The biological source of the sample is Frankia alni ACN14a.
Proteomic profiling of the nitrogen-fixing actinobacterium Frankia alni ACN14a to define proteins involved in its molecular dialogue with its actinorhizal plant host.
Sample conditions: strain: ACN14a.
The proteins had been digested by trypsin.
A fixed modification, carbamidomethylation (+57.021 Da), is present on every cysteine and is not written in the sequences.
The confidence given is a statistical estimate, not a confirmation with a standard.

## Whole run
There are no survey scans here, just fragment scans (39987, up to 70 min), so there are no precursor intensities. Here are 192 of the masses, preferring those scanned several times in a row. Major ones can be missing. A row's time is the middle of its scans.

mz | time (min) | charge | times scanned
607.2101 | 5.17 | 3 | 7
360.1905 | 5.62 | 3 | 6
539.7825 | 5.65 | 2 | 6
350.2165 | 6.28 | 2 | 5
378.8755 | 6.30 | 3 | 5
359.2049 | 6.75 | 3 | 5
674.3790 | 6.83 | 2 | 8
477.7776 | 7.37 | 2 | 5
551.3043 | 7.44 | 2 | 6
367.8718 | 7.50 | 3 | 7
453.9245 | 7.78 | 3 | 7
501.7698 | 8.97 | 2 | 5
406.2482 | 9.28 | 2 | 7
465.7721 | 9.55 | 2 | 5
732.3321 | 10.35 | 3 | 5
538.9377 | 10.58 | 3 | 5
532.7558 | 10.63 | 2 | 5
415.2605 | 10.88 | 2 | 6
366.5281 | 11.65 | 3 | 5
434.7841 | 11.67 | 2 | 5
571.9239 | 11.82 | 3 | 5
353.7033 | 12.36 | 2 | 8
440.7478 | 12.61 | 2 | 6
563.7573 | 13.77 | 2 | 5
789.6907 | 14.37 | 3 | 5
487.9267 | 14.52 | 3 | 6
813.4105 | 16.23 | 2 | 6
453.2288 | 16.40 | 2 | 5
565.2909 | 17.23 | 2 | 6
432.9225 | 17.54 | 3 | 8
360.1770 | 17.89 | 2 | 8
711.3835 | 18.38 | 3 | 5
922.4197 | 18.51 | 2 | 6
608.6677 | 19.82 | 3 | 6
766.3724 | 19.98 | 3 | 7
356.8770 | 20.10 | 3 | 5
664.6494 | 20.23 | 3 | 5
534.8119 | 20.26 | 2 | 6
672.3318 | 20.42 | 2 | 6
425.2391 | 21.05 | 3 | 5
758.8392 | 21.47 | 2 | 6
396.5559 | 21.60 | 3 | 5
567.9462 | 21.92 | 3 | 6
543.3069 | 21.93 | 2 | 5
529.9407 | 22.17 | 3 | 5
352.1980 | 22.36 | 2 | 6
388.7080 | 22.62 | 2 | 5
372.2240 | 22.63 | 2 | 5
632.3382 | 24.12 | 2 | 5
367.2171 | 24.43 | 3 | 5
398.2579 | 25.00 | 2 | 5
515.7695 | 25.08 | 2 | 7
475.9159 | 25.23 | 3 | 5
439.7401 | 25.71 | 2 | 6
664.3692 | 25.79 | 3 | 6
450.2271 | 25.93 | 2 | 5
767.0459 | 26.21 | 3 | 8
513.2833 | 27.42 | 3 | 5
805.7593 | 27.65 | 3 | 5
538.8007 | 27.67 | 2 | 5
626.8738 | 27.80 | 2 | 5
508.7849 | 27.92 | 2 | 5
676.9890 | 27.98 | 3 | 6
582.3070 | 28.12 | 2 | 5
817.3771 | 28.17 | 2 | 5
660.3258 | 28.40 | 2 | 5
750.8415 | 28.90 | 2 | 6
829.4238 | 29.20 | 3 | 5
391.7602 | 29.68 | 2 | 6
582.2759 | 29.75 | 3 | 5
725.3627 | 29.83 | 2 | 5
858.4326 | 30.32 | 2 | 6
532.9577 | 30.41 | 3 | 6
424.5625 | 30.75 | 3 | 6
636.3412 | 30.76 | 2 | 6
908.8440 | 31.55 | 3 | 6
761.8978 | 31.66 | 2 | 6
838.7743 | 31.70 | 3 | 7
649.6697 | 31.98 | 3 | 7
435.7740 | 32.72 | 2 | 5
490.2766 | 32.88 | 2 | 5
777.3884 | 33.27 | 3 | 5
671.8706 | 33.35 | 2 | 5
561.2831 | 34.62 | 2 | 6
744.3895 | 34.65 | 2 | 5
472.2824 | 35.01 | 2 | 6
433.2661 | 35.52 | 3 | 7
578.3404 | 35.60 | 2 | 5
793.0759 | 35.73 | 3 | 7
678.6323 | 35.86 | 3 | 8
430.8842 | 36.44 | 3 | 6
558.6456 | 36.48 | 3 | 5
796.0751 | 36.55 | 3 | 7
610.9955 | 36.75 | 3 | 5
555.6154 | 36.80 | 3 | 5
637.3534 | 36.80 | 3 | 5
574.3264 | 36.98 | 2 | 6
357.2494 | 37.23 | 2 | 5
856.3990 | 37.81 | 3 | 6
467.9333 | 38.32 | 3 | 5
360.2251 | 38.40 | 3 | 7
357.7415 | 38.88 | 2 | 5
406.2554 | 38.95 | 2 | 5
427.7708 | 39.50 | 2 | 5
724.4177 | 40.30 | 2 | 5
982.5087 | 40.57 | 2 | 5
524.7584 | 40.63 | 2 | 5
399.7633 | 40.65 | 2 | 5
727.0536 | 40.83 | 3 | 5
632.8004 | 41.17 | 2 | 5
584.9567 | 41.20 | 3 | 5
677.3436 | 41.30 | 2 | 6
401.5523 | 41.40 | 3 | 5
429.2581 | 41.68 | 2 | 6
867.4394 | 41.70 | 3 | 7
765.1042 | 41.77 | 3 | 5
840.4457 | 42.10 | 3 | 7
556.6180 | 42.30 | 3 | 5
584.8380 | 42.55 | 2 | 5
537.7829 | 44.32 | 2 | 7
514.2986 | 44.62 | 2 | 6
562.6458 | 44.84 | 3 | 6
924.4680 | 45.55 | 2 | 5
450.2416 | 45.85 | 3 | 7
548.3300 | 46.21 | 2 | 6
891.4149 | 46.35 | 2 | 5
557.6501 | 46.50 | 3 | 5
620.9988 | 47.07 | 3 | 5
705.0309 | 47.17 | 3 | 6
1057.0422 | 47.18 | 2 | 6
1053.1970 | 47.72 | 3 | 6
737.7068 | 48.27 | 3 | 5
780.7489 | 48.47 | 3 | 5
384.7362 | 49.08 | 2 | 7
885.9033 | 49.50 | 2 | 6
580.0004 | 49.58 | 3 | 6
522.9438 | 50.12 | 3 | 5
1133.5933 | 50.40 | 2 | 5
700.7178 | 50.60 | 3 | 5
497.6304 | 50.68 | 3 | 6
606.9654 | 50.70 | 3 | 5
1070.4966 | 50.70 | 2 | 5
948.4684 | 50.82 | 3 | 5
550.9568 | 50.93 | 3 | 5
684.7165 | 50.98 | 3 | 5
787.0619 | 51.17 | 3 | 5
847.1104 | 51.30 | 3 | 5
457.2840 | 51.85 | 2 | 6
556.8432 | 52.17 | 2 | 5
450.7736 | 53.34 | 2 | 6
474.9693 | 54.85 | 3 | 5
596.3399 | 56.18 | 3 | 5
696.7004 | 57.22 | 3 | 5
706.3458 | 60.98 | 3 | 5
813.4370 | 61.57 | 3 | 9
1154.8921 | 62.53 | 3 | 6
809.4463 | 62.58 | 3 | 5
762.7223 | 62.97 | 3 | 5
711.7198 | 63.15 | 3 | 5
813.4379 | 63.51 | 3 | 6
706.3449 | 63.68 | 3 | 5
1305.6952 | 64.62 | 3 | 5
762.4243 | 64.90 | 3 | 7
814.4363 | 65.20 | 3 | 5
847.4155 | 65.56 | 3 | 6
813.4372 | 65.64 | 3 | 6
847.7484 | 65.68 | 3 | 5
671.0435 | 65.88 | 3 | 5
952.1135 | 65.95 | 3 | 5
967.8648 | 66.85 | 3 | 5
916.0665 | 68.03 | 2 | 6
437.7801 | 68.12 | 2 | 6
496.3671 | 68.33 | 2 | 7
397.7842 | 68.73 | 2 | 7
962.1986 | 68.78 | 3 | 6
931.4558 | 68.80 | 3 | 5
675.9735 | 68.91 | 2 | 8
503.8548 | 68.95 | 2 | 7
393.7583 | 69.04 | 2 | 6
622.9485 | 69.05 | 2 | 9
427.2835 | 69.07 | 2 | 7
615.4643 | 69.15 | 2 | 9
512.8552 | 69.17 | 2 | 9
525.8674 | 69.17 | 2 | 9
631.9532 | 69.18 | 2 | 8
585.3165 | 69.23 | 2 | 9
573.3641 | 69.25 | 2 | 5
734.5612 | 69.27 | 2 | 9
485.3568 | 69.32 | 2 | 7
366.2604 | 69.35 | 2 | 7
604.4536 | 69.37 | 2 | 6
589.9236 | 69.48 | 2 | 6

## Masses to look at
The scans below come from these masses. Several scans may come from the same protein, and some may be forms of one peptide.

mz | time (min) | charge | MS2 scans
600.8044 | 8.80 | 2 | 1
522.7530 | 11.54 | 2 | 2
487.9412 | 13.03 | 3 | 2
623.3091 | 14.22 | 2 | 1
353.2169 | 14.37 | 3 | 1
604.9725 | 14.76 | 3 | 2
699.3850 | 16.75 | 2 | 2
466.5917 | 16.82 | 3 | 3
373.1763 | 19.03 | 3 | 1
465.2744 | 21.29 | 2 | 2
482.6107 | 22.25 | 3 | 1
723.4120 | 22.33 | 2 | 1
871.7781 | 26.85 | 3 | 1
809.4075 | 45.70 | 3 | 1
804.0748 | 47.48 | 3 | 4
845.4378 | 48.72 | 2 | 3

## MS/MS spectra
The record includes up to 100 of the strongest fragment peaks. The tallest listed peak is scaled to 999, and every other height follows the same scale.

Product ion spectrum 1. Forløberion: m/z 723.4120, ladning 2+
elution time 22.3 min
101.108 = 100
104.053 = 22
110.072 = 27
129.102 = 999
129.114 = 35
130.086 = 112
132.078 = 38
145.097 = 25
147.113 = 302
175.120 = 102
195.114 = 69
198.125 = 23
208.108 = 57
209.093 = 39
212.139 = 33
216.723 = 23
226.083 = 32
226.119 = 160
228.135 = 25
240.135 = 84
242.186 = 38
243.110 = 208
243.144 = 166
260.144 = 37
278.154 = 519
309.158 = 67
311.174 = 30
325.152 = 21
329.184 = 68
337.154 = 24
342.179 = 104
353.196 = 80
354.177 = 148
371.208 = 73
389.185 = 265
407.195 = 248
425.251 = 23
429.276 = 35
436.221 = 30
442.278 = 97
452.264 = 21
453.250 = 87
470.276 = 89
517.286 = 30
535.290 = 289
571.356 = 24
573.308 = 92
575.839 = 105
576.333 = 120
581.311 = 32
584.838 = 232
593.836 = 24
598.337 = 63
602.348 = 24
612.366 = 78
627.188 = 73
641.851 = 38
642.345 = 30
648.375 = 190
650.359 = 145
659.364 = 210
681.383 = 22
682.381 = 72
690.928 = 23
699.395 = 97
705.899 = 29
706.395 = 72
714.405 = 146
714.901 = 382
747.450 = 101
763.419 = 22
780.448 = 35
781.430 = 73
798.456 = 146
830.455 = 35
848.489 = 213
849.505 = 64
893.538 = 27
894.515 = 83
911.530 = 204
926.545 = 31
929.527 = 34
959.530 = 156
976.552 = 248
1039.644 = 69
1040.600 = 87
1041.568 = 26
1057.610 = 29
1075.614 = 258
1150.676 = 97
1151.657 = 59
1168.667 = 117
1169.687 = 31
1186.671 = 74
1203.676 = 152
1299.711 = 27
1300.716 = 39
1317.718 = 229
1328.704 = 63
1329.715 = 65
Interpreted peaks:
m/z 147.113: y1 +K
m/z 278.154: y2 +M
m/z 407.195: y3 +E
m/z 535.290: y4 +K
m/z 648.375: y5 +I
m/z 747.450: y6 +V
m/z 848.489: y7 +T
m/z 976.552: y8 +Q
m/z 1075.614: y9 +V
m/z 1203.676: y10 +Q
m/z 602.348: y10^2+
m/z 1317.718: y11 +N
m/z 659.364: y11^2+
m/z 243.144: b2 +KN
m/z 371.208: b3 +Q
m/z 470.276: b4 +V
m/z 598.337: b5 +Q
m/z 798.456: b7 +TV
m/z 911.530: b8 +I
m/z 1168.667: b10 +KE
m/z 584.838: b10^2+
m/z 1299.711: b11 +M
m/z 650.359: b11^2+
m/z 129.102: y1-H2O
m/z 130.086: y1-NH3
m/z 260.144: y2-H2O
m/z 389.185: y3-H2O
m/z 517.286: y4-H2O
m/z 959.530: y8-NH3
m/z 1057.610: y9-H2O
m/z 593.836: y10-NH3^2+
m/z 226.119: b2-NH3
m/z 353.196: b3-H2O
m/z 354.177: b3-NH3
m/z 452.264: b4-H2O
m/z 453.250: b4-NH3
m/z 581.311: b5-NH3
m/z 780.448: b7-H2O
m/z 781.430: b7-NH3
m/z 894.515: b8-NH3
m/z 1151.657: b10-NH3
m/z 575.839: b10-H2O^2+
m/z 576.333: b10-NH3^2+
m/z 641.851: b11-NH3^2+
m/z 101.108: a1
m/z 442.278: a4
m/z 714.405: parent-H2O^2+
m/z 714.901: parent-NH3^2+
m/z 228.135: internal QV
m/z 242.186: internal IK
m/z 243.110: internal NQ
m/z 311.174: internal VQT-H2O
m/z 329.184: internal VQT
m/z 342.179: internal NQV
m/z 104.053: Imm-M
m/z 1300.716: b11 iso1
Best match: KNQVQTVIKEMK
Estimated confidence: high, 99%
Next best: none close
Source protein: Translation initiation factor IF-3 (infC, Q0RF98)

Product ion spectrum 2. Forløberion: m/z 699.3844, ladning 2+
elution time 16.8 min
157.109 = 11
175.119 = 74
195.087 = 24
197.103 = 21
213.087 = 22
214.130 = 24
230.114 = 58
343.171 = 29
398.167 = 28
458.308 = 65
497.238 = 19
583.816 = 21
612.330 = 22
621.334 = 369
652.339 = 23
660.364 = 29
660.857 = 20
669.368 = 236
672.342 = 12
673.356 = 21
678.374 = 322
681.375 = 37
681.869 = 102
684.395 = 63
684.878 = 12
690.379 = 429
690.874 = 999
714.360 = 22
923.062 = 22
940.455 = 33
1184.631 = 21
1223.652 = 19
Interpreted peaks:
m/z 175.119: y1 +R
m/z 458.308: y4 +LGI
m/z 684.395: y6 +PE
m/z 1184.631: y10
m/z 214.130: b2 +GR
m/z 343.171: b3 +E
m/z 714.360: b6 +QSR
m/z 940.455: b8 +PE
m/z 1223.652: b11 +LGI
m/z 612.330: b11^2+
m/z 157.109: y1-H2O
m/z 583.816: y10-H2O^2+
m/z 197.103: b2-NH3
m/z 690.379: parent-H2O^2+
m/z 690.874: parent-NH3^2+
Best match: GREQSRPELGIR
Estimated confidence: fairly high, 90%
Next best: none close
Source protein: Translation initiation factor IF-3 (infC, Q0RF98)

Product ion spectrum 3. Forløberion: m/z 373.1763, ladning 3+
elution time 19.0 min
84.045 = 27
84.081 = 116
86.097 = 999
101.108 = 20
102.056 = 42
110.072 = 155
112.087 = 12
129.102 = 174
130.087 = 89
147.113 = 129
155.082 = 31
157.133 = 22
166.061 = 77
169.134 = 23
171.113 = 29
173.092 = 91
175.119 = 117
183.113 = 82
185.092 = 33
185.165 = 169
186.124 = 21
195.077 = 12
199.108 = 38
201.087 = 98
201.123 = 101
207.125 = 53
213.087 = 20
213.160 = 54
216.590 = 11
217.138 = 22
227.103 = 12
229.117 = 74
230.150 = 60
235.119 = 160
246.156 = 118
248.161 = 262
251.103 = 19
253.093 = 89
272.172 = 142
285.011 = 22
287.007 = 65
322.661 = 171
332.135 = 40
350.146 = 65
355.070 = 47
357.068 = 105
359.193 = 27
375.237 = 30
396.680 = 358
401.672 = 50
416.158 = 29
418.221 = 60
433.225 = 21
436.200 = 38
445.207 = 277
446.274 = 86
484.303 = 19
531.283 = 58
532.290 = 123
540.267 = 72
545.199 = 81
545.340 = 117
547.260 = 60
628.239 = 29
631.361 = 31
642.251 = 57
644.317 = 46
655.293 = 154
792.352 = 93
Interpreted peaks:
m/z 147.113: y1 +K
m/z 248.161: y2 +T
m/z 540.267: y4 +YE
m/z 655.293: y5 +D
m/z 792.352: y6 +H
m/z 396.680: y6^2+
m/z 445.207: y7^2+ +P
m/z 229.117: b2 +ID
m/z 129.102: y1-H2O
m/z 130.087: y1-NH3
m/z 230.150: y2-H2O
m/z 359.193: y3-H2O
m/z 436.200: y7-H2O^2+
m/z 201.123: a2
m/z 185.092: internal DP-CO
m/z 207.125: internal PH-CO
m/z 213.087: internal DP
m/z 235.119: internal PH
m/z 253.093: internal HD
m/z 350.146: internal DPH
m/z 416.158: internal HDY
m/z 545.199: internal HDYE
m/z 642.251: internal PHDYE
m/z 84.045: Imm-E-H2O
m/z 84.081: Imm-K-NH3
m/z 86.097: Imm-L/I
m/z 101.108: Imm-K
m/z 102.056: Imm-E
m/z 110.072: Imm-H
Best match: IDPHDYETK
Estimated confidence: high, 99%
Next best: none close
Source protein: Translation initiation factor IF-3 (infC, Q0RF98)

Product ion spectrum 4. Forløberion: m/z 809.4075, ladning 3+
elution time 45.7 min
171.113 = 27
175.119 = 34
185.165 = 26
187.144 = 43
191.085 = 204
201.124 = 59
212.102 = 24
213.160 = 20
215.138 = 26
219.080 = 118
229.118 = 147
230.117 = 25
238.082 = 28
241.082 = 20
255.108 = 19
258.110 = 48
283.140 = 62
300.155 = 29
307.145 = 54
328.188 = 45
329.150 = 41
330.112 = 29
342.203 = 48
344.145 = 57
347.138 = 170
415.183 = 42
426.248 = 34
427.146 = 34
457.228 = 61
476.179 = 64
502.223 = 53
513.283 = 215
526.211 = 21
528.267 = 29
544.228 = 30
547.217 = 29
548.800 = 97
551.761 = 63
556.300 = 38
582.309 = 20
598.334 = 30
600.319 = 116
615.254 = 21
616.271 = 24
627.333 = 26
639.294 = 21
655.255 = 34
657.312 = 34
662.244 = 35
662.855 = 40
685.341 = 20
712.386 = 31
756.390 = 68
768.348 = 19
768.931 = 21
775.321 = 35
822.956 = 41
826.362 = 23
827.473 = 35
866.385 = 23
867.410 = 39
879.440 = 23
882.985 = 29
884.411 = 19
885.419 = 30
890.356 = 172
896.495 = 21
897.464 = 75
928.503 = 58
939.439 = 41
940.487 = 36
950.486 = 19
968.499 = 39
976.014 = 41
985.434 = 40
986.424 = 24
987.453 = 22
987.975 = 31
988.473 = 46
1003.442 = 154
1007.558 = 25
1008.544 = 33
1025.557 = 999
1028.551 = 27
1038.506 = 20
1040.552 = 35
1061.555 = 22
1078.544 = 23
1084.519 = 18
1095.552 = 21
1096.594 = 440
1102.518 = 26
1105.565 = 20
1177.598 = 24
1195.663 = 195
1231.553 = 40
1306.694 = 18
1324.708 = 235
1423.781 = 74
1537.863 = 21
Interpreted peaks:
m/z 307.145: y2 +CK
m/z 600.319: y5 +PPV
m/z 928.503: y8 +TAR
m/z 1025.557: y9 +P
m/z 513.283: y9^2+
m/z 1096.594: y10 +A
m/z 548.800: y10^2+
m/z 1195.663: y11 +V
m/z 598.334: y11^2+
m/z 1324.708: y12 +E
m/z 662.855: y12^2+
m/z 1423.781: y13 +V
m/z 712.386: y13^2+
m/z 768.931: y14^2+ +L
m/z 882.985: y16^2+ +LD
m/z 940.487: y17^2+ +D
m/z 976.014: y18^2+ +A
m/z 1040.552: y19^2+ +E
m/z 219.080: b2 +M(+15.99)A
m/z 347.138: b3 +Q
m/z 476.179: b4 +E
m/z 547.217: b5 +A
m/z 662.244: b6 +D
m/z 775.321: b7 +L
m/z 890.356: b8 +D
m/z 1003.442: b9 +L
m/z 1102.518: b10 +V
m/z 1231.553: b11 +E
m/z 1007.558: y9-H2O
m/z 1008.544: y9-NH3
m/z 1306.694: y12-H2O
m/z 1095.552: y20-H2O^2+
m/z 283.140: b3-CH4SO
m/z 330.112: b3-NH3
m/z 826.362: b8-CH4SO
m/z 939.439: b9-CH4SO
m/z 985.434: b9-H2O
m/z 986.424: b9-NH3
m/z 1038.506: b10-CH4SO
m/z 191.085: a2
m/z 171.113: internal VA
m/z 185.165: internal LV-CO
m/z 201.124: internal DL-CO
m/z 213.160: internal LV
m/z 229.118: internal DL
m/z 258.110: internal QE
m/z 300.155: internal ADL
m/z 328.188: internal DLV
m/z 342.203: internal LDL
m/z 344.145: internal DLD
m/z 415.183: internal ADLD
m/z 426.248: internal PTAR
m/z 457.228: internal DLDL
Best match: M(+15.99)AQEADLDLVEVAPTARPPVCK
Estimated confidence: high, 99%
Next best: none close
Source protein: Translation initiation factor IF-3 (infC, Q0RF98)

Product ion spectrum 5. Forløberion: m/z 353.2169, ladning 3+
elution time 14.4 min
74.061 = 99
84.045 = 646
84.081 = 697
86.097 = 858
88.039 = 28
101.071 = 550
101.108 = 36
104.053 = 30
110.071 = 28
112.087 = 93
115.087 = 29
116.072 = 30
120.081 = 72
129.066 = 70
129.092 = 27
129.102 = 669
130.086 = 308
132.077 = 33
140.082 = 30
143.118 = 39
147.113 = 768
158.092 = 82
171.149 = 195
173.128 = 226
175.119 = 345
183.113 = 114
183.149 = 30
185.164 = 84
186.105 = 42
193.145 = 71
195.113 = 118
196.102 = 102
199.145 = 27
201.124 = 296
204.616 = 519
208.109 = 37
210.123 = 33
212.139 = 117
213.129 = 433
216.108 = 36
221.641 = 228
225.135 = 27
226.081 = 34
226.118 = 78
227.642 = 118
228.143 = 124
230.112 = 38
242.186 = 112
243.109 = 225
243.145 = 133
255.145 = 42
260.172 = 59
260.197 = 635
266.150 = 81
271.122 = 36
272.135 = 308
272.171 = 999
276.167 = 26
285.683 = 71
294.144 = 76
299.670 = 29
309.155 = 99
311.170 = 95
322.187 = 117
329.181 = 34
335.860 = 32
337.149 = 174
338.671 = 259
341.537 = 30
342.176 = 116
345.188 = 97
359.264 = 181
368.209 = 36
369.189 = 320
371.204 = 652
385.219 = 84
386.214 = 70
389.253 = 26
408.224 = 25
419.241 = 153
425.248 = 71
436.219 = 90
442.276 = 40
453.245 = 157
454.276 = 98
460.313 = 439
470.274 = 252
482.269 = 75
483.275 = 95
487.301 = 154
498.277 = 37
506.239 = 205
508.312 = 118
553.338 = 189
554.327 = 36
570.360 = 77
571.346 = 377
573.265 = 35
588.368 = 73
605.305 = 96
Relative to scan 1, this peptide measures about 388.18 Da lighter. The peaks in common include that scan's b2, b3, b4 and y1. Shifted by that mass: scan 1's y5 to 260.197 (y2 here), y6 to 359.264 (y3 here), y7 to 460.313 (y4 here), y8 to 588.368 (y5 here).
Interpreted peaks:
m/z 147.113: y1 +K
m/z 74.061: y1^2+
m/z 260.197: y2 +I
m/z 359.264: y3 +V
m/z 460.313: y4 +T
m/z 588.368: y5 +Q
m/z 243.145: b2 +KN
m/z 371.204: b3 +Q
m/z 186.105: b3^2+
m/z 470.274: b4 +V
m/z 299.670: b5^2+ +Q
m/z 129.102: y1-H2O
m/z 130.086: y1-NH3
m/z 242.186: y2-H2O
m/z 570.360: y5-H2O
m/z 571.346: y5-NH3
m/z 285.683: y5-H2O^2+
m/z 225.135: b2-H2O
m/z 226.118: b2-NH3
m/z 453.245: b4-NH3
m/z 101.108: a1
m/z 442.276: a4
m/z 311.170: internal VQT-H2O
m/z 329.181: internal VQT
m/z 342.176: internal NQV
m/z 84.045: Imm-Q-NH3
m/z 84.081: Imm-K-NH3
m/z 86.097: Imm-L/I
m/z 101.071: Imm-Q
Best match: KNQVQTVIK
Estimated confidence: high, 99%
Next best: none close
Source protein: Translation initiation factor IF-3 (infC, Q0RF98)

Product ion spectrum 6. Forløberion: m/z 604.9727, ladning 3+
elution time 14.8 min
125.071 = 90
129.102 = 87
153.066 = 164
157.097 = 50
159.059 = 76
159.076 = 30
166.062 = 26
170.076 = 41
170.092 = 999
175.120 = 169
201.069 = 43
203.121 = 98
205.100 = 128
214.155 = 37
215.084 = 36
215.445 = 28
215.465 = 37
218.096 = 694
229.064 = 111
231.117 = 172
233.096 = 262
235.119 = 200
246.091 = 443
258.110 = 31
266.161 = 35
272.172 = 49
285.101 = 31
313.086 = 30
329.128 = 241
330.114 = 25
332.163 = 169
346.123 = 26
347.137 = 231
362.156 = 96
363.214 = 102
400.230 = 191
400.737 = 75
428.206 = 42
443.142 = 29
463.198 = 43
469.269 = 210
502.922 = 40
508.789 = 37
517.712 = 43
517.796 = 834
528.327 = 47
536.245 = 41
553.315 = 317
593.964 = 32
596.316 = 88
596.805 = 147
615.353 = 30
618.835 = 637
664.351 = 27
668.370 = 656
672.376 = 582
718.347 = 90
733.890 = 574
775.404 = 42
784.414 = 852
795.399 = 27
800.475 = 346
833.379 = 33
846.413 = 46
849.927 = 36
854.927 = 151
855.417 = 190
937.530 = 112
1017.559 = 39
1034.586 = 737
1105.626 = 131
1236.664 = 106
Interpreted peaks:
m/z 175.120: y1 +R
m/z 400.230: y3 +PQ
m/z 528.327: y4 +K
m/z 615.353: y5 +S
m/z 672.376: y6 +G
m/z 800.475: y7 +K
m/z 400.737: y7^2+
m/z 937.530: y8 +H
m/z 469.269: y8^2+
m/z 1034.586: y9 +P
m/z 517.796: y9^2+
m/z 1105.626: y10 +A
m/z 553.315: y10^2+
m/z 1236.664: y11 +M
m/z 618.835: y11^2+
m/z 668.370: y12^2+ +V
m/z 733.890: y13^2+ +M
m/z 784.414: y14^2+ +T
m/z 849.927: y15^2+ +M
m/z 246.091: b2 +NM
m/z 347.137: b3 +T
m/z 1017.559: y9-NH3
m/z 508.789: y9-H2O^2+
m/z 775.404: y14-H2O^2+
m/z 229.064: b2-NH3
m/z 329.128: b3-H2O
m/z 330.114: b3-NH3
m/z 218.096: a2
m/z 203.121: internal MV-CO
m/z 205.100: internal MT-CO
m/z 215.084: internal MT-H2O
m/z 231.117: internal MV
m/z 233.096: internal MT
m/z 235.119: internal PH
m/z 266.161: internal HK
m/z 332.163: internal TMV
m/z 362.156: internal MVM
m/z 363.214: internal PHK
Best match: NMTMVMAPHKGSKPQR
Estimated confidence: high, 99%
Next best: none close
Source protein: Translation initiation factor IF-3 (infC, Q0RF98)

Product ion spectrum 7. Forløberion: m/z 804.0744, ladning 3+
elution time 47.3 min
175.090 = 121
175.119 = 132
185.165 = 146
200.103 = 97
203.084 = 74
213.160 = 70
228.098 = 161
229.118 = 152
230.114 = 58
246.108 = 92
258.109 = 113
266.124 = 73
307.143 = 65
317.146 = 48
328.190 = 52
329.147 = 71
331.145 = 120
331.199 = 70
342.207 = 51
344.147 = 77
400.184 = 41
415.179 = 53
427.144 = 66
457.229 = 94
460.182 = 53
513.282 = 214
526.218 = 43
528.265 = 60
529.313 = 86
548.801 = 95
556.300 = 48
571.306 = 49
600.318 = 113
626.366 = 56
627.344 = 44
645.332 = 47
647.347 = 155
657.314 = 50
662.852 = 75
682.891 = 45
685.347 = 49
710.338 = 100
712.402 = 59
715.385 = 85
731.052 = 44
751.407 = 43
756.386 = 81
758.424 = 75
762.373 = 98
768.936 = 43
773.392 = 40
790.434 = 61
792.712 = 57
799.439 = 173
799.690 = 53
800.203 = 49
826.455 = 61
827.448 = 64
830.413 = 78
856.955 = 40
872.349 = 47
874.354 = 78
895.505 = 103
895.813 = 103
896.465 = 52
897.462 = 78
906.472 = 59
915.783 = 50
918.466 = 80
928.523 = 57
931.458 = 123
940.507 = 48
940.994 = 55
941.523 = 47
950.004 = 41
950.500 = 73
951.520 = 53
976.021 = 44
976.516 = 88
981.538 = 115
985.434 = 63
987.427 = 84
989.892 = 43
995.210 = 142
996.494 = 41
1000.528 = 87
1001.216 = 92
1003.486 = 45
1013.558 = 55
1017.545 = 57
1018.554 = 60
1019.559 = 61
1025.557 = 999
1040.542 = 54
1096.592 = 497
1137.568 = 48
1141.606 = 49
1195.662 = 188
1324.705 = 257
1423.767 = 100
Against scan 4, this peptide measures about 16.00 Da lighter. The peaks in common include scan 4's y12, y12^2+, y13, y13^2+, y14^2+, y17^2+, y18^2+ and y19^2+. Shifted by that mass: scan 4's b2 to 203.084, b3 to 331.145, b4 to 460.182, b8 to 874.354, b9 to 987.427.
Interpreted peaks:
m/z 307.143: y2 +CK
m/z 600.318: y5 +PPV
m/z 827.448: y7 +AR
m/z 1025.557: y9 +PT
m/z 513.282: y9^2+
m/z 1096.592: y10 +A
m/z 548.801: y10^2+
m/z 1195.662: y11 +V
m/z 1324.705: y12 +E
m/z 662.852: y12^2+
m/z 1423.767: y13 +V
m/z 712.402: y13^2+
m/z 768.936: y14^2+ +L
m/z 826.455: y15^2+ +D
m/z 940.507: y17^2+ +DL
m/z 976.021: y18^2+ +A
m/z 1040.542: y19^2+ +E
m/z 203.084: b2 +MA
m/z 331.145: b3 +Q
m/z 460.182: b4 +E
m/z 874.354: b8
m/z 987.427: b9 +L
m/z 175.090: a2
m/z 328.190: internal DLV
m/z 329.147: internal AQE
m/z 344.147: internal DLD
m/z 400.184: internal AQEA
m/z 457.229: internal DLDL
m/z 976.516: y18^2+ iso1
Best match: MAQEADLDLVEVAPTARPPVCK
Estimated confidence: high, 99%
Next best: none close
Source protein: Translation initiation factor IF-3 (infC, Q0RF98)

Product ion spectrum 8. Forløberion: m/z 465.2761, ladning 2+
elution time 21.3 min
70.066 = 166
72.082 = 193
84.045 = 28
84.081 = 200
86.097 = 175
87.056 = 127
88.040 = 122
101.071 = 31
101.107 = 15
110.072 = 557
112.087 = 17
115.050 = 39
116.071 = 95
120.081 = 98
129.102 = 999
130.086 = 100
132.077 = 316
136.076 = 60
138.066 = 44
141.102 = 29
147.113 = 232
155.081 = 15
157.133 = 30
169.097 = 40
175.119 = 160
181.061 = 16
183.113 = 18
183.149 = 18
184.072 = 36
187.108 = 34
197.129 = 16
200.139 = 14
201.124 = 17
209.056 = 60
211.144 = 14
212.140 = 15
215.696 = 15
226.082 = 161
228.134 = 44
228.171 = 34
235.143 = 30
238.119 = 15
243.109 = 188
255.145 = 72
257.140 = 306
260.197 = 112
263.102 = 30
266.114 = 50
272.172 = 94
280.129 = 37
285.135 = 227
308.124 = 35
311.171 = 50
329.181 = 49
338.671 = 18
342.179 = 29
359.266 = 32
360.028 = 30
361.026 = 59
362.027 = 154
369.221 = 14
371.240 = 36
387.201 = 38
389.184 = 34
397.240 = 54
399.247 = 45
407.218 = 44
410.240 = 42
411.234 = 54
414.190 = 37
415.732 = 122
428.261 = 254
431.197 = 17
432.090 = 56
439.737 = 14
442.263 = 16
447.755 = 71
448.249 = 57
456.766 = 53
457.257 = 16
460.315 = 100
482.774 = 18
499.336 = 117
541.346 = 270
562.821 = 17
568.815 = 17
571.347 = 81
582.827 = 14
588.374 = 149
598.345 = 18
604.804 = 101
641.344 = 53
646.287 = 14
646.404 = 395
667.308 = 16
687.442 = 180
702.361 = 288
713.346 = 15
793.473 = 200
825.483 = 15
Against scan 5, this peptide measures about 128.09 Da lighter. Shared peaks include scan 5's y1, y2, y3, y4 and y5. Shifted by that mass: scan 5's b3 to 243.109 (b2 here), b4 to 342.179 (b3 here).
Interpreted peaks:
m/z 147.113: y1 +K
m/z 260.197: y2 +I
m/z 359.266: y3 +V
m/z 460.315: y4 +T
m/z 588.374: y5 +Q
m/z 687.442: y6 +V
m/z 243.109: b2 +NQ
m/z 342.179: b3 +V
m/z 129.102: y1-H2O
m/z 130.086: y1-NH3
m/z 571.347: y5-NH3
m/z 399.247: y7-H2O^2+
m/z 226.082: b2-NH3
m/z 87.056: a1
m/z 456.766: parent-NH3^2+
m/z 311.171: internal VQT-H2O
m/z 329.181: internal VQT
m/z 72.082: Imm-V
m/z 84.045: Imm-Q-NH3
m/z 84.081: Imm-K-NH3
m/z 86.097: Imm-L/I
m/z 101.071: Imm-Q
m/z 101.107: Imm-K
Best match: NQVQTVIK
Estimated confidence: high, 99%
Next best: none close
Source protein: Translation initiation factor IF-3 (infC, Q0RF98)

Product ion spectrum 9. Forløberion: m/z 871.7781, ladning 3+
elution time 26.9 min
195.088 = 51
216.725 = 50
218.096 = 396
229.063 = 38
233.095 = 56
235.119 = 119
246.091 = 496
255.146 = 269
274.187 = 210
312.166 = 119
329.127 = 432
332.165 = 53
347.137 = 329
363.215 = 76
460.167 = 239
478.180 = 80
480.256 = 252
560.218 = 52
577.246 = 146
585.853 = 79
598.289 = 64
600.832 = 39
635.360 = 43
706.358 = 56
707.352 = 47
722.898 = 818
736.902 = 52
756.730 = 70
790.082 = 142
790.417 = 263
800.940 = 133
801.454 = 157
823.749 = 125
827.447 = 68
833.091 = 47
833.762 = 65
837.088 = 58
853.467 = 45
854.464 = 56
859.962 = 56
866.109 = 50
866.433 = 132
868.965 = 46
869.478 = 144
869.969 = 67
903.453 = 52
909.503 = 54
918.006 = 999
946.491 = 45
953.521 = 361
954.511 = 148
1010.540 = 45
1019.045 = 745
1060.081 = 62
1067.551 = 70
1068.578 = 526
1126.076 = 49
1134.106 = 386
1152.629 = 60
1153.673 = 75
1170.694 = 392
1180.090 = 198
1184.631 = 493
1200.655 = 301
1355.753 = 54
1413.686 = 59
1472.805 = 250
Against scan 6, this peptide measures about 800.42 Da heavier. The peaks in common include that scan's b2 and b3. Moved by the same mass, divided by the ion's charge: scan 6's y3 to 1200.655 (y11 here), y6 to 1472.805 (y14 here), y7^2+ to 800.940 (y15^2+ here), y8^2+ to 869.478 (y16^2+ here), y9^2+ to 918.006 (y17^2+ here).
Interpreted peaks:
m/z 255.146: y2 +HV
m/z 312.166: y3 +G
m/z 480.256: y5 +PA
m/z 706.358: y7 +PE
m/z 1200.655: y11
m/z 600.832: y11^2+
m/z 1472.805: y14 +GSK
m/z 736.902: y14^2+
m/z 800.940: y15^2+ +K
m/z 869.478: y16^2+ +H
m/z 918.006: y17^2+ +P
m/z 953.521: y18^2+ +A
m/z 1019.045: y19^2+ +M
m/z 1068.578: y20^2+ +V
m/z 1134.106: y21^2+ +M
m/z 1184.631: y22^2+ +T
m/z 790.082: y22^3+
m/z 833.762: y23^3+ +M
m/z 246.091: b2 +NM
m/z 347.137: b3 +T
m/z 478.180: b4 +M
m/z 577.246: b5 +V
m/z 1413.686: b13
m/z 707.352: b13^2+
m/z 954.511: b17^2+
m/z 1067.551: b19^2+ +PE
m/z 1180.090: b22^2+ +PAG
m/z 909.503: y17-NH3^2+
m/z 1010.540: y19-NH3^2+
m/z 1060.081: y20-NH3^2+
m/z 229.063: b2-NH3
m/z 329.127: b3-H2O
m/z 460.167: b4-H2O
m/z 560.218: b5-NH3
m/z 218.096: a2
m/z 866.109: parent-NH3^3+
m/z 195.088: internal GH
m/z 233.095: internal MT
m/z 235.119: internal PH
m/z 332.165: internal TMV
m/z 363.215: internal PHK
m/z 635.360: internal PHKGSK
m/z 790.417: y22^3+ iso1
Best match: NMTMVMAPHKGSKPQRLPEPAGHV
Estimated confidence: high, 99%
Next best: none close
Source protein: Translation initiation factor IF-3 (infC, Q0RF98)

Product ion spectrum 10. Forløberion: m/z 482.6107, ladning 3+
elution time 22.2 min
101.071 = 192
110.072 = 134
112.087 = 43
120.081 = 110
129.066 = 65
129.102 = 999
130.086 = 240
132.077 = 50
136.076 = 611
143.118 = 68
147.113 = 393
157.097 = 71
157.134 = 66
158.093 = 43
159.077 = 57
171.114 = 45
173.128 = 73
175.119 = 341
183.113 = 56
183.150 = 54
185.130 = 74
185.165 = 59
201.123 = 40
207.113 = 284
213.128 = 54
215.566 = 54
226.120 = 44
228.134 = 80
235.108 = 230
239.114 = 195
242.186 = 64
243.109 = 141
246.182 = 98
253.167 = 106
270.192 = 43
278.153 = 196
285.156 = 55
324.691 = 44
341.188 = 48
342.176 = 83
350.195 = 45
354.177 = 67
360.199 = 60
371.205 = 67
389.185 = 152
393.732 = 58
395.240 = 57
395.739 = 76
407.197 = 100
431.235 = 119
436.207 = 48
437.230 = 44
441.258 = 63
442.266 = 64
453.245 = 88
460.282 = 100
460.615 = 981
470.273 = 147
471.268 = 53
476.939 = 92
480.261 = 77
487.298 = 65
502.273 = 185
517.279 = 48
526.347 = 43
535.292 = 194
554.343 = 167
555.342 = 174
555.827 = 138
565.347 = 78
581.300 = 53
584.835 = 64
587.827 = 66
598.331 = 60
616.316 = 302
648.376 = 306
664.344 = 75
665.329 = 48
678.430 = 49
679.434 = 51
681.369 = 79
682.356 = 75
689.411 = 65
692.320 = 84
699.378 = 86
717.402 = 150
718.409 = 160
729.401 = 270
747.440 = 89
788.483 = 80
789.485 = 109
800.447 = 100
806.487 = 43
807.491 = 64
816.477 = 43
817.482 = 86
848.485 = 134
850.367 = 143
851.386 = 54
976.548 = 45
Same neutral mass as scan 1, in a different charge state and at about the same time. Shared peaks include scan 1's y1, y2, y3, y4, y5, y6, y7 and y8.
Interpreted peaks:
m/z 147.113: y1 +K
m/z 278.153: y2 +M
m/z 407.197: y3 +E
m/z 535.292: y4 +K
m/z 648.376: y5 +I
m/z 324.691: y5^2+
m/z 747.440: y6 +V
m/z 848.485: y7 +T
m/z 976.548: y8 +Q
m/z 371.205: b3 +KNQ
m/z 470.273: b4 +V
m/z 598.331: b5 +Q
m/z 699.378: b6 +T
m/z 350.195: b6^2+
m/z 584.835: b10^2+
m/z 129.102: y1-H2O
m/z 130.086: y1-NH3
m/z 389.185: y3-H2O
m/z 517.279: y4-H2O
m/z 480.261: y8-NH3^2+
m/z 226.120: b2-NH3
m/z 354.177: b3-NH3
m/z 453.245: b4-NH3
m/z 581.300: b5-NH3
m/z 681.369: b6-H2O
m/z 682.356: b6-NH3
m/z 341.188: b6-H2O^2+
m/z 476.939: parent-NH3^3+
m/z 342.176: internal NQV
m/z 442.266: internal QTVI
m/z 101.071: Imm-Q
Best match: KNQVQTVIKEMK
Estimated confidence: high, 99%
Next best: none close
Source protein: Translation initiation factor IF-3 (infC, Q0RF98)
Likely also present: YALNAANAR, charge 2, m/z 482.25; its peaks: y1 175.119, b2 235.108, y3 360.199, y4 431.235, y5 502.273, y6 616.316, y7 729.401

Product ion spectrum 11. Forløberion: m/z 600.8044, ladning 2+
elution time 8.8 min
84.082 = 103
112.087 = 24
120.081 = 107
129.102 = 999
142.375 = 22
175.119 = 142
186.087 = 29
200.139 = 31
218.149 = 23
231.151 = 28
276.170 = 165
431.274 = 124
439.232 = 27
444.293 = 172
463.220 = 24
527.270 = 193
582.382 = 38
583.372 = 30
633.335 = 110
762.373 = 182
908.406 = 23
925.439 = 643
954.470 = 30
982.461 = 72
Interpreted peaks:
m/z 175.119: y1 +R
m/z 431.274: y3 +QK
m/z 633.335: y5 +SD
m/z 762.373: y6 +E
m/z 925.439: y7 +Y
m/z 463.220: y7^2+
m/z 527.270: y8^2+ +K
m/z 276.170: b2 +FK
m/z 439.232: b3 +Y
m/z 908.406: y7-NH3
m/z 84.082: Imm-K-NH3
m/z 112.087: Imm-R-NH3
m/z 120.081: Imm-F
Best match: FKYESDQKR
Estimated confidence: high, 99%
Next best: none close
Source protein: Translation initiation factor IF-3 (infC, Q0RF98)

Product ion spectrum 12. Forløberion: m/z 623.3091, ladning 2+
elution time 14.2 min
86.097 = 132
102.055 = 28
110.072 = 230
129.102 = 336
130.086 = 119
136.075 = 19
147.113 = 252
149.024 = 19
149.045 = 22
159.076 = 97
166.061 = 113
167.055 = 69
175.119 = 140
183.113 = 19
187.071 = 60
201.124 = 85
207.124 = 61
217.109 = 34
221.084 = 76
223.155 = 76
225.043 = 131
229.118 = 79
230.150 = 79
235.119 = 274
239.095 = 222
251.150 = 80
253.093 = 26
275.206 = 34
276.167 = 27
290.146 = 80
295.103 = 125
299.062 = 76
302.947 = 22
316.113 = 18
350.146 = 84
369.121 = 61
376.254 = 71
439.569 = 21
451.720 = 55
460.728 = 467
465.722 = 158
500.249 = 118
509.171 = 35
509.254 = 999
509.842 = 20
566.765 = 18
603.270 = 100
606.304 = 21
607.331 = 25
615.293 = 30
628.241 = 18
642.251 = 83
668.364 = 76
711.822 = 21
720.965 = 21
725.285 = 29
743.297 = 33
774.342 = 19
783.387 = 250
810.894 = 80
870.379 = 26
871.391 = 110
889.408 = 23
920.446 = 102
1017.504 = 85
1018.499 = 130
Compared with scan 3, the neutral mass is about 128.10 Da heavier. The peaks in common include scan 3's b2 and y1. Shifted by that mass, divided by the ion's charge: that scan's y2 to 376.254 (y3 here), y4 to 668.364 (y5 here), y5 to 783.387 (y6 here), y6 to 920.446 (y7 here), y6^2+ to 460.728 (y7^2+ here).
Interpreted peaks:
m/z 147.113: y1 +K
m/z 275.206: y2 +K
m/z 376.254: y3 +T
m/z 668.364: y5 +YE
m/z 783.387: y6 +D
m/z 920.446: y7 +H
m/z 460.728: y7^2+
m/z 1017.504: y8 +P
m/z 509.254: y8^2+
m/z 566.765: y9^2+ +D
m/z 229.118: b2 +ID
m/z 129.102: y1-H2O
m/z 130.086: y1-NH3
m/z 451.720: y7-H2O^2+
m/z 500.249: y8-H2O^2+
m/z 201.124: a2
m/z 207.124: internal PH-CO
m/z 230.150: internal TK
m/z 235.119: internal PH
m/z 253.093: internal HD
m/z 350.146: internal DPH
m/z 642.251: internal PHDYE
m/z 743.297: internal PHDYET
m/z 86.097: Imm-L/I
m/z 102.055: Imm-E
m/z 110.072: Imm-H
m/z 136.075: Imm-Y
Best match: IDPHDYETKK
Estimated confidence: high, 99%
Next best: none close
Source protein: Translation initiation factor IF-3 (infC, Q0RF98)

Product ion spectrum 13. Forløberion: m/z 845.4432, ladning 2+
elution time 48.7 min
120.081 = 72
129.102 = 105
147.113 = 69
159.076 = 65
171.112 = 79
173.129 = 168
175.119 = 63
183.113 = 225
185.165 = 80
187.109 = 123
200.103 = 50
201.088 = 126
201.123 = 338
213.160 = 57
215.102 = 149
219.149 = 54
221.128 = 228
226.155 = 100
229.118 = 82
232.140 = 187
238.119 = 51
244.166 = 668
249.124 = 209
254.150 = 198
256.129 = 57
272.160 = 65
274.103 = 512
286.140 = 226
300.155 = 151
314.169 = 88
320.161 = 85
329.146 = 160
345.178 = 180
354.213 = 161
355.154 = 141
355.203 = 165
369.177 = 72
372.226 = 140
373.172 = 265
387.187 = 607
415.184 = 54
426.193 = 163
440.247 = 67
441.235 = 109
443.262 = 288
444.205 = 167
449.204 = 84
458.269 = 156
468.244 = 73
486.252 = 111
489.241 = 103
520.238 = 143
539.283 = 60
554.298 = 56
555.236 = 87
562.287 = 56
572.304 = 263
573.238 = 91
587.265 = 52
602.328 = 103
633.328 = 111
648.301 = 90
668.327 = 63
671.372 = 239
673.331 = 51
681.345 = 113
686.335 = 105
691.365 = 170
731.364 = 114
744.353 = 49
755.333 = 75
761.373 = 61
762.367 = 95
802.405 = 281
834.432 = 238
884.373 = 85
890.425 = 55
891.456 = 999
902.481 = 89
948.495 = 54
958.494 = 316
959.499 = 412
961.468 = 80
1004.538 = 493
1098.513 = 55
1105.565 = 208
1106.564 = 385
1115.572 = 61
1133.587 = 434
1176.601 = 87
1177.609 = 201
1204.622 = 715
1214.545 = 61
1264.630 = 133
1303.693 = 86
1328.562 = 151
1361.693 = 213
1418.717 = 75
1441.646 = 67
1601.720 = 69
Interpreted peaks:
m/z 147.113: y1 +K
m/z 244.166: y2 +P
m/z 372.226: y3 +Q
m/z 443.262: y4 +A
m/z 572.304: y5 +E
m/z 671.372: y6 +V
m/z 834.432: y7 +Y
m/z 891.456: y8 +G
m/z 1004.538: y9 +L
m/z 1133.587: y10 +E
m/z 1204.622: y11 +A
m/z 1303.693: y12 +V
m/z 1418.717: y13 +D
m/z 201.123: b2 +LS
m/z 272.160: b3 +A
m/z 387.187: b4 +D
m/z 486.252: b5 +V
m/z 686.335: b7 +AE
m/z 129.102: y1-H2O
m/z 226.155: y2-H2O
m/z 354.213: y3-H2O
m/z 554.298: y5-H2O
m/z 1115.572: y10-H2O
m/z 183.113: b2-H2O
m/z 254.150: b3-H2O
m/z 369.177: b4-H2O
m/z 468.244: b5-H2O
m/z 539.283: b6-H2O
m/z 668.327: b7-H2O
m/z 173.129: a2
m/z 159.076: internal SA
m/z 171.112: internal VA
m/z 187.109: internal DV-CO
m/z 200.103: internal AQ
m/z 201.088: internal AE
m/z 215.102: internal DV
m/z 229.118: internal VE
m/z 274.103: internal SAD
m/z 286.140: internal ADV
m/z 300.155: internal VAE
m/z 314.169: internal AEL
m/z 320.161: internal GYV
m/z 329.146: internal EAQ
m/z 373.172: internal SADV
m/z 415.184: internal DVAE
m/z 449.204: internal GYVE
Best match: LSADVAELGYVEAQPK
Estimated confidence: fairly high, 90%
Next best: none close
Source protein: Translation initiation factor IF-3 (infC, Q0RF98)

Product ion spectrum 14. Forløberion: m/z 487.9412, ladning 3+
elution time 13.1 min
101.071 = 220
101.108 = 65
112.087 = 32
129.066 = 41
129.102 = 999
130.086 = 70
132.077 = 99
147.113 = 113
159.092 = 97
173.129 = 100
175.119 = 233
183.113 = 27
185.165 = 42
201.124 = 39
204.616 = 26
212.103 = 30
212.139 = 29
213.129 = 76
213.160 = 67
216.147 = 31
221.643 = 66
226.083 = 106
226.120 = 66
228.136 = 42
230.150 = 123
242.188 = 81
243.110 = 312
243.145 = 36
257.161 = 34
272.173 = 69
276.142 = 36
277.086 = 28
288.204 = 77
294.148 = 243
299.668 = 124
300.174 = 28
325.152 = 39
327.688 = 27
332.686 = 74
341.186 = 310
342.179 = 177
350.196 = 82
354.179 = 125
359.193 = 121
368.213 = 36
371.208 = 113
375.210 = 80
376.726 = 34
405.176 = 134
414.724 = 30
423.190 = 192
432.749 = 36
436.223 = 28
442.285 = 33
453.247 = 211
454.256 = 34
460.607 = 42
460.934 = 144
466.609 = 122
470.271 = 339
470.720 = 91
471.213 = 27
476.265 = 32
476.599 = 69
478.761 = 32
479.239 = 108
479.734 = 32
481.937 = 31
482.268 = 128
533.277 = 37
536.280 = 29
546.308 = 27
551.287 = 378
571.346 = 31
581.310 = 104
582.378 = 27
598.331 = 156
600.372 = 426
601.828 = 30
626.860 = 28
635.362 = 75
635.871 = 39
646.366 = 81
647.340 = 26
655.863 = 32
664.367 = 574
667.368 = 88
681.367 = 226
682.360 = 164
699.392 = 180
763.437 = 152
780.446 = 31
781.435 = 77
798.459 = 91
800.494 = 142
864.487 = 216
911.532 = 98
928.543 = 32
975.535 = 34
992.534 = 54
Compared with scan 10, the neutral mass is about 15.99 Da heavier. Recurring here: scan 10's b3, b4, b5, b6, b6^2+ and y1. Moved by the same mass, divided by the ion's charge: scan 10's y2 to 294.148, y3 to 423.190, y4 to 551.287, y5 to 664.367, y5^2+ to 332.686.
Interpreted peaks:
m/z 147.113: y1 +K
m/z 294.148: y2 +M(+15.99)
m/z 423.190: y3 +E
m/z 551.287: y4 +K
m/z 276.142: y4^2+
m/z 664.367: y5 +I
m/z 332.686: y5^2+
m/z 763.437: y6 +V
m/z 864.487: y7 +T
m/z 432.749: y7^2+
m/z 992.534: y8 +Q
m/z 546.308: y9^2+ +V
m/z 667.368: y11^2+ +NQ
m/z 243.145: b2 +KN
m/z 371.208: b3 +Q
m/z 470.271: b4 +V
m/z 598.331: b5 +Q
m/z 299.668: b5^2+
m/z 699.392: b6 +T
m/z 350.196: b6^2+
m/z 798.459: b7 +V
m/z 911.532: b8 +I
m/z 129.102: y1-H2O
m/z 130.086: y1-NH3
m/z 230.150: y2-CH4SO
m/z 359.193: y3-CH4SO
m/z 405.176: y3-H2O
m/z 533.277: y4-H2O
m/z 600.372: y5-CH4SO
m/z 646.366: y5-H2O
m/z 647.340: y5-NH3
m/z 928.543: y8-CH4SO
m/z 975.535: y8-NH3
m/z 601.828: y10-NH3^2+
m/z 635.362: y11-CH4SO^2+
m/z 226.120: b2-NH3
m/z 354.179: b3-NH3
m/z 453.247: b4-NH3
m/z 581.310: b5-NH3
m/z 681.367: b6-H2O
m/z 682.360: b6-NH3
m/z 341.186: b6-H2O^2+
m/z 780.446: b7-H2O
m/z 781.435: b7-NH3
m/z 101.108: a1
m/z 466.609: parent-CH4SO^3+
m/z 481.937: parent-H2O^3+
m/z 482.268: parent-NH3^3+
m/z 173.129: internal TV-CO
m/z 183.113: internal TV-H2O
m/z 185.165: internal VI-CO
m/z 201.124: internal TV
m/z 213.160: internal VI
m/z 228.136: internal QV
m/z 242.188: internal IK
m/z 243.110: internal NQ
m/z 277.086: internal EM(+15.99)
m/z 342.179: internal NQV
m/z 101.071: Imm-Q
Best match: KNQVQTVIKEM(+15.99)K
Estimated confidence: high, 99%
Next best: none close
Source protein: Translation initiation factor IF-3 (infC, Q0RF98)

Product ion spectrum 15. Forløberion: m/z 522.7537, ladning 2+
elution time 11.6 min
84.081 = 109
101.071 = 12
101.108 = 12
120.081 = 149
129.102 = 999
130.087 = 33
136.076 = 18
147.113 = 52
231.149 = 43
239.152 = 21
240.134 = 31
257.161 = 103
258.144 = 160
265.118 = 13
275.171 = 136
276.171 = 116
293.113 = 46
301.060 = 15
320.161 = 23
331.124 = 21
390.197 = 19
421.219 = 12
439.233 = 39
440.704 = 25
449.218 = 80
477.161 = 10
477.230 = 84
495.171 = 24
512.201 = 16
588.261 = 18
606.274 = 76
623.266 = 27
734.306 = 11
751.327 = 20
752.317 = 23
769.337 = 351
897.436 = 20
Compared with scan 11, this peptide measures about 156.10 Da lighter. The peaks in common include scan 11's b2 and b3. Shifted by that mass, divided by the ion's charge: that scan's y3 to 275.171 (y2 here), y5 to 477.230 (y4 here), y6 to 606.274 (y5 here), y7 to 769.337 (y6 here), y8^2+ to 449.218 (y7^2+ here).
Interpreted peaks:
m/z 147.113: y1 +K
m/z 275.171: y2 +Q
m/z 390.197: y3 +D
m/z 477.230: y4 +S
m/z 606.274: y5 +E
m/z 769.337: y6 +Y
m/z 897.436: y7 +K
m/z 449.218: y7^2+
m/z 276.171: b2 +FK
m/z 439.233: b3 +Y
m/z 129.102: y1-H2O
m/z 130.087: y1-NH3
m/z 257.161: y2-H2O
m/z 258.144: y2-NH3
m/z 588.261: y5-H2O
m/z 751.327: y6-H2O
m/z 421.219: b3-H2O
m/z 265.118: internal YE-CO
m/z 293.113: internal YE
m/z 331.124: internal SDQ
m/z 495.171: internal YESD
m/z 84.081: Imm-K-NH3
m/z 101.071: Imm-Q
m/z 101.108: Imm-K
m/z 120.081: Imm-F
m/z 136.076: Imm-Y
Best match: FKYESDQK
Estimated confidence: high, 99%
Next best: none close
Source protein: Translation initiation factor IF-3 (infC, Q0RF98)

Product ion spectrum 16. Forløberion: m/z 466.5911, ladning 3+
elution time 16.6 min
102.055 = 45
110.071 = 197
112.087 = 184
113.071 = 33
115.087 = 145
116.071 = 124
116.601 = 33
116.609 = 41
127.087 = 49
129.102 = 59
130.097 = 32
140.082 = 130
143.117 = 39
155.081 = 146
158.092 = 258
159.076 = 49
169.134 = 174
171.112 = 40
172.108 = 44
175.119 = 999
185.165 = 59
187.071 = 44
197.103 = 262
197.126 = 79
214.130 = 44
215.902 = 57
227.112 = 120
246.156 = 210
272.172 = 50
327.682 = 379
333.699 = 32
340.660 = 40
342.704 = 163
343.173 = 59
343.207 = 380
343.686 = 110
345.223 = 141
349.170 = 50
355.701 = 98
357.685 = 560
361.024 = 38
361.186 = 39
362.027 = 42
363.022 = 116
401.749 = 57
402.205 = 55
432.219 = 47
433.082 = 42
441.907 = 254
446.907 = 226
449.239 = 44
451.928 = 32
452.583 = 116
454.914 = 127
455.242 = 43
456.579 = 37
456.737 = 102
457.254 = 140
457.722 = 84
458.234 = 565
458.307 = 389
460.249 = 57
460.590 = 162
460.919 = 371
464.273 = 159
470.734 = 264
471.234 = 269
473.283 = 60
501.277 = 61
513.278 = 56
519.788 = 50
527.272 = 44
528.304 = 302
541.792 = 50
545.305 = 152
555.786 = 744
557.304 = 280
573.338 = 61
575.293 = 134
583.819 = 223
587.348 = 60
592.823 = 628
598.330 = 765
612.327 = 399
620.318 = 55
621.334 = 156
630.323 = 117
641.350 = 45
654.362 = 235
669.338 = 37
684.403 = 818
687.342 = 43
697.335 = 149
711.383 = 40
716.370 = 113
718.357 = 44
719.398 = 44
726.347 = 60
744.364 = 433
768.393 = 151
Same neutral mass as scan 2, in a different charge state and at about the same time. Recurring here: scan 2's b2, b3, b11^2+, y1, y4 and y6.
Interpreted peaks:
m/z 175.119: y1 +R
m/z 345.223: y3 +GI
m/z 458.307: y4 +L
m/z 587.348: y5 +E
m/z 684.403: y6 +P
m/z 342.704: y6^2+
m/z 464.273: y8^2+ +SR
m/z 528.304: y9^2+ +Q
m/z 592.823: y10^2+ +E
m/z 214.130: b2 +GR
m/z 343.173: b3 +E
m/z 471.234: b4 +Q
m/z 357.685: b6^2+ +SR
m/z 470.734: b8^2+ +PE
m/z 527.272: b9^2+ +L
m/z 555.786: b10^2+ +G
m/z 612.327: b11^2+ +I
m/z 158.092: y1-NH3
m/z 333.699: y6-H2O^2+
m/z 519.788: y9-NH3^2+
m/z 583.819: y10-H2O^2+
m/z 197.103: b2-NH3
m/z 227.112: b4-H2O^2+
m/z 697.335: b6-NH3
m/z 349.170: b6-NH3^2+
m/z 460.590: parent-H2O^3+
m/z 460.919: parent-NH3^3+
m/z 143.117: internal LG-CO
m/z 171.112: internal LG
m/z 102.055: Imm-E
m/z 112.087: Imm-R-NH3
Best match: GREQSRPELGIR
Estimated confidence: high, 99%
Next best: none close
Source protein: Translation initiation factor IF-3 (infC, Q0RF98)
Likely also present: SRGTVEGGPVDAPR, charge 3, m/z 466.57; its peaks: y2 272.172, y3 343.207, y4 458.234, b5 501.277, y5 557.304, b6 630.323, b7 687.342, b8 744.364

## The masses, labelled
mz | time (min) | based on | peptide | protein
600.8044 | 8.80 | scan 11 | FKYESDQKR | infC
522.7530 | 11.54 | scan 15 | FKYESDQK | infC
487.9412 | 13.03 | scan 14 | KNQVQTVIKEM(+15.99)K | infC
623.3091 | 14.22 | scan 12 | IDPHDYETKK | infC
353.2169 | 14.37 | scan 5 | KNQVQTVIK | infC
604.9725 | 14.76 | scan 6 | NMTMVMAPHKGSKPQR | infC
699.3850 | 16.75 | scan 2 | GREQSRPELGIR | infC
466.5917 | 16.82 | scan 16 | GREQSRPELGIR | infC
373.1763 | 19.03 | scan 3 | IDPHDYETK | infC
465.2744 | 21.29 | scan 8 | NQVQTVIK | infC
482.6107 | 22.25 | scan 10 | KNQVQTVIKEMK | infC
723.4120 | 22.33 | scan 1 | KNQVQTVIKEMK | infC
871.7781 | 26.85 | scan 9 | NMTMVMAPHKGSKPQRLPEPAGHV | infC
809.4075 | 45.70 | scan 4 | M(+15.99)AQEADLDLVEVAPTARPPVCK | infC
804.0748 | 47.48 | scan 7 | MAQEADLDLVEVAPTARPPVCK | infC
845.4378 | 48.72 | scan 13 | LSADVAELGYVEAQPK | infC

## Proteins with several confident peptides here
- Scans 1, 2, 3, 4, 5, 6, 7, 8, 9, 10, 11, 12, 13, 14, 15 and 16: 12 peptides of Translation initiation factor IF-3 (infC, Q0RF98). These scans cover residues 1-22, 29-37, 42-53, 58-67, 88-99, 104-119 and 124-147 of its 147 residues.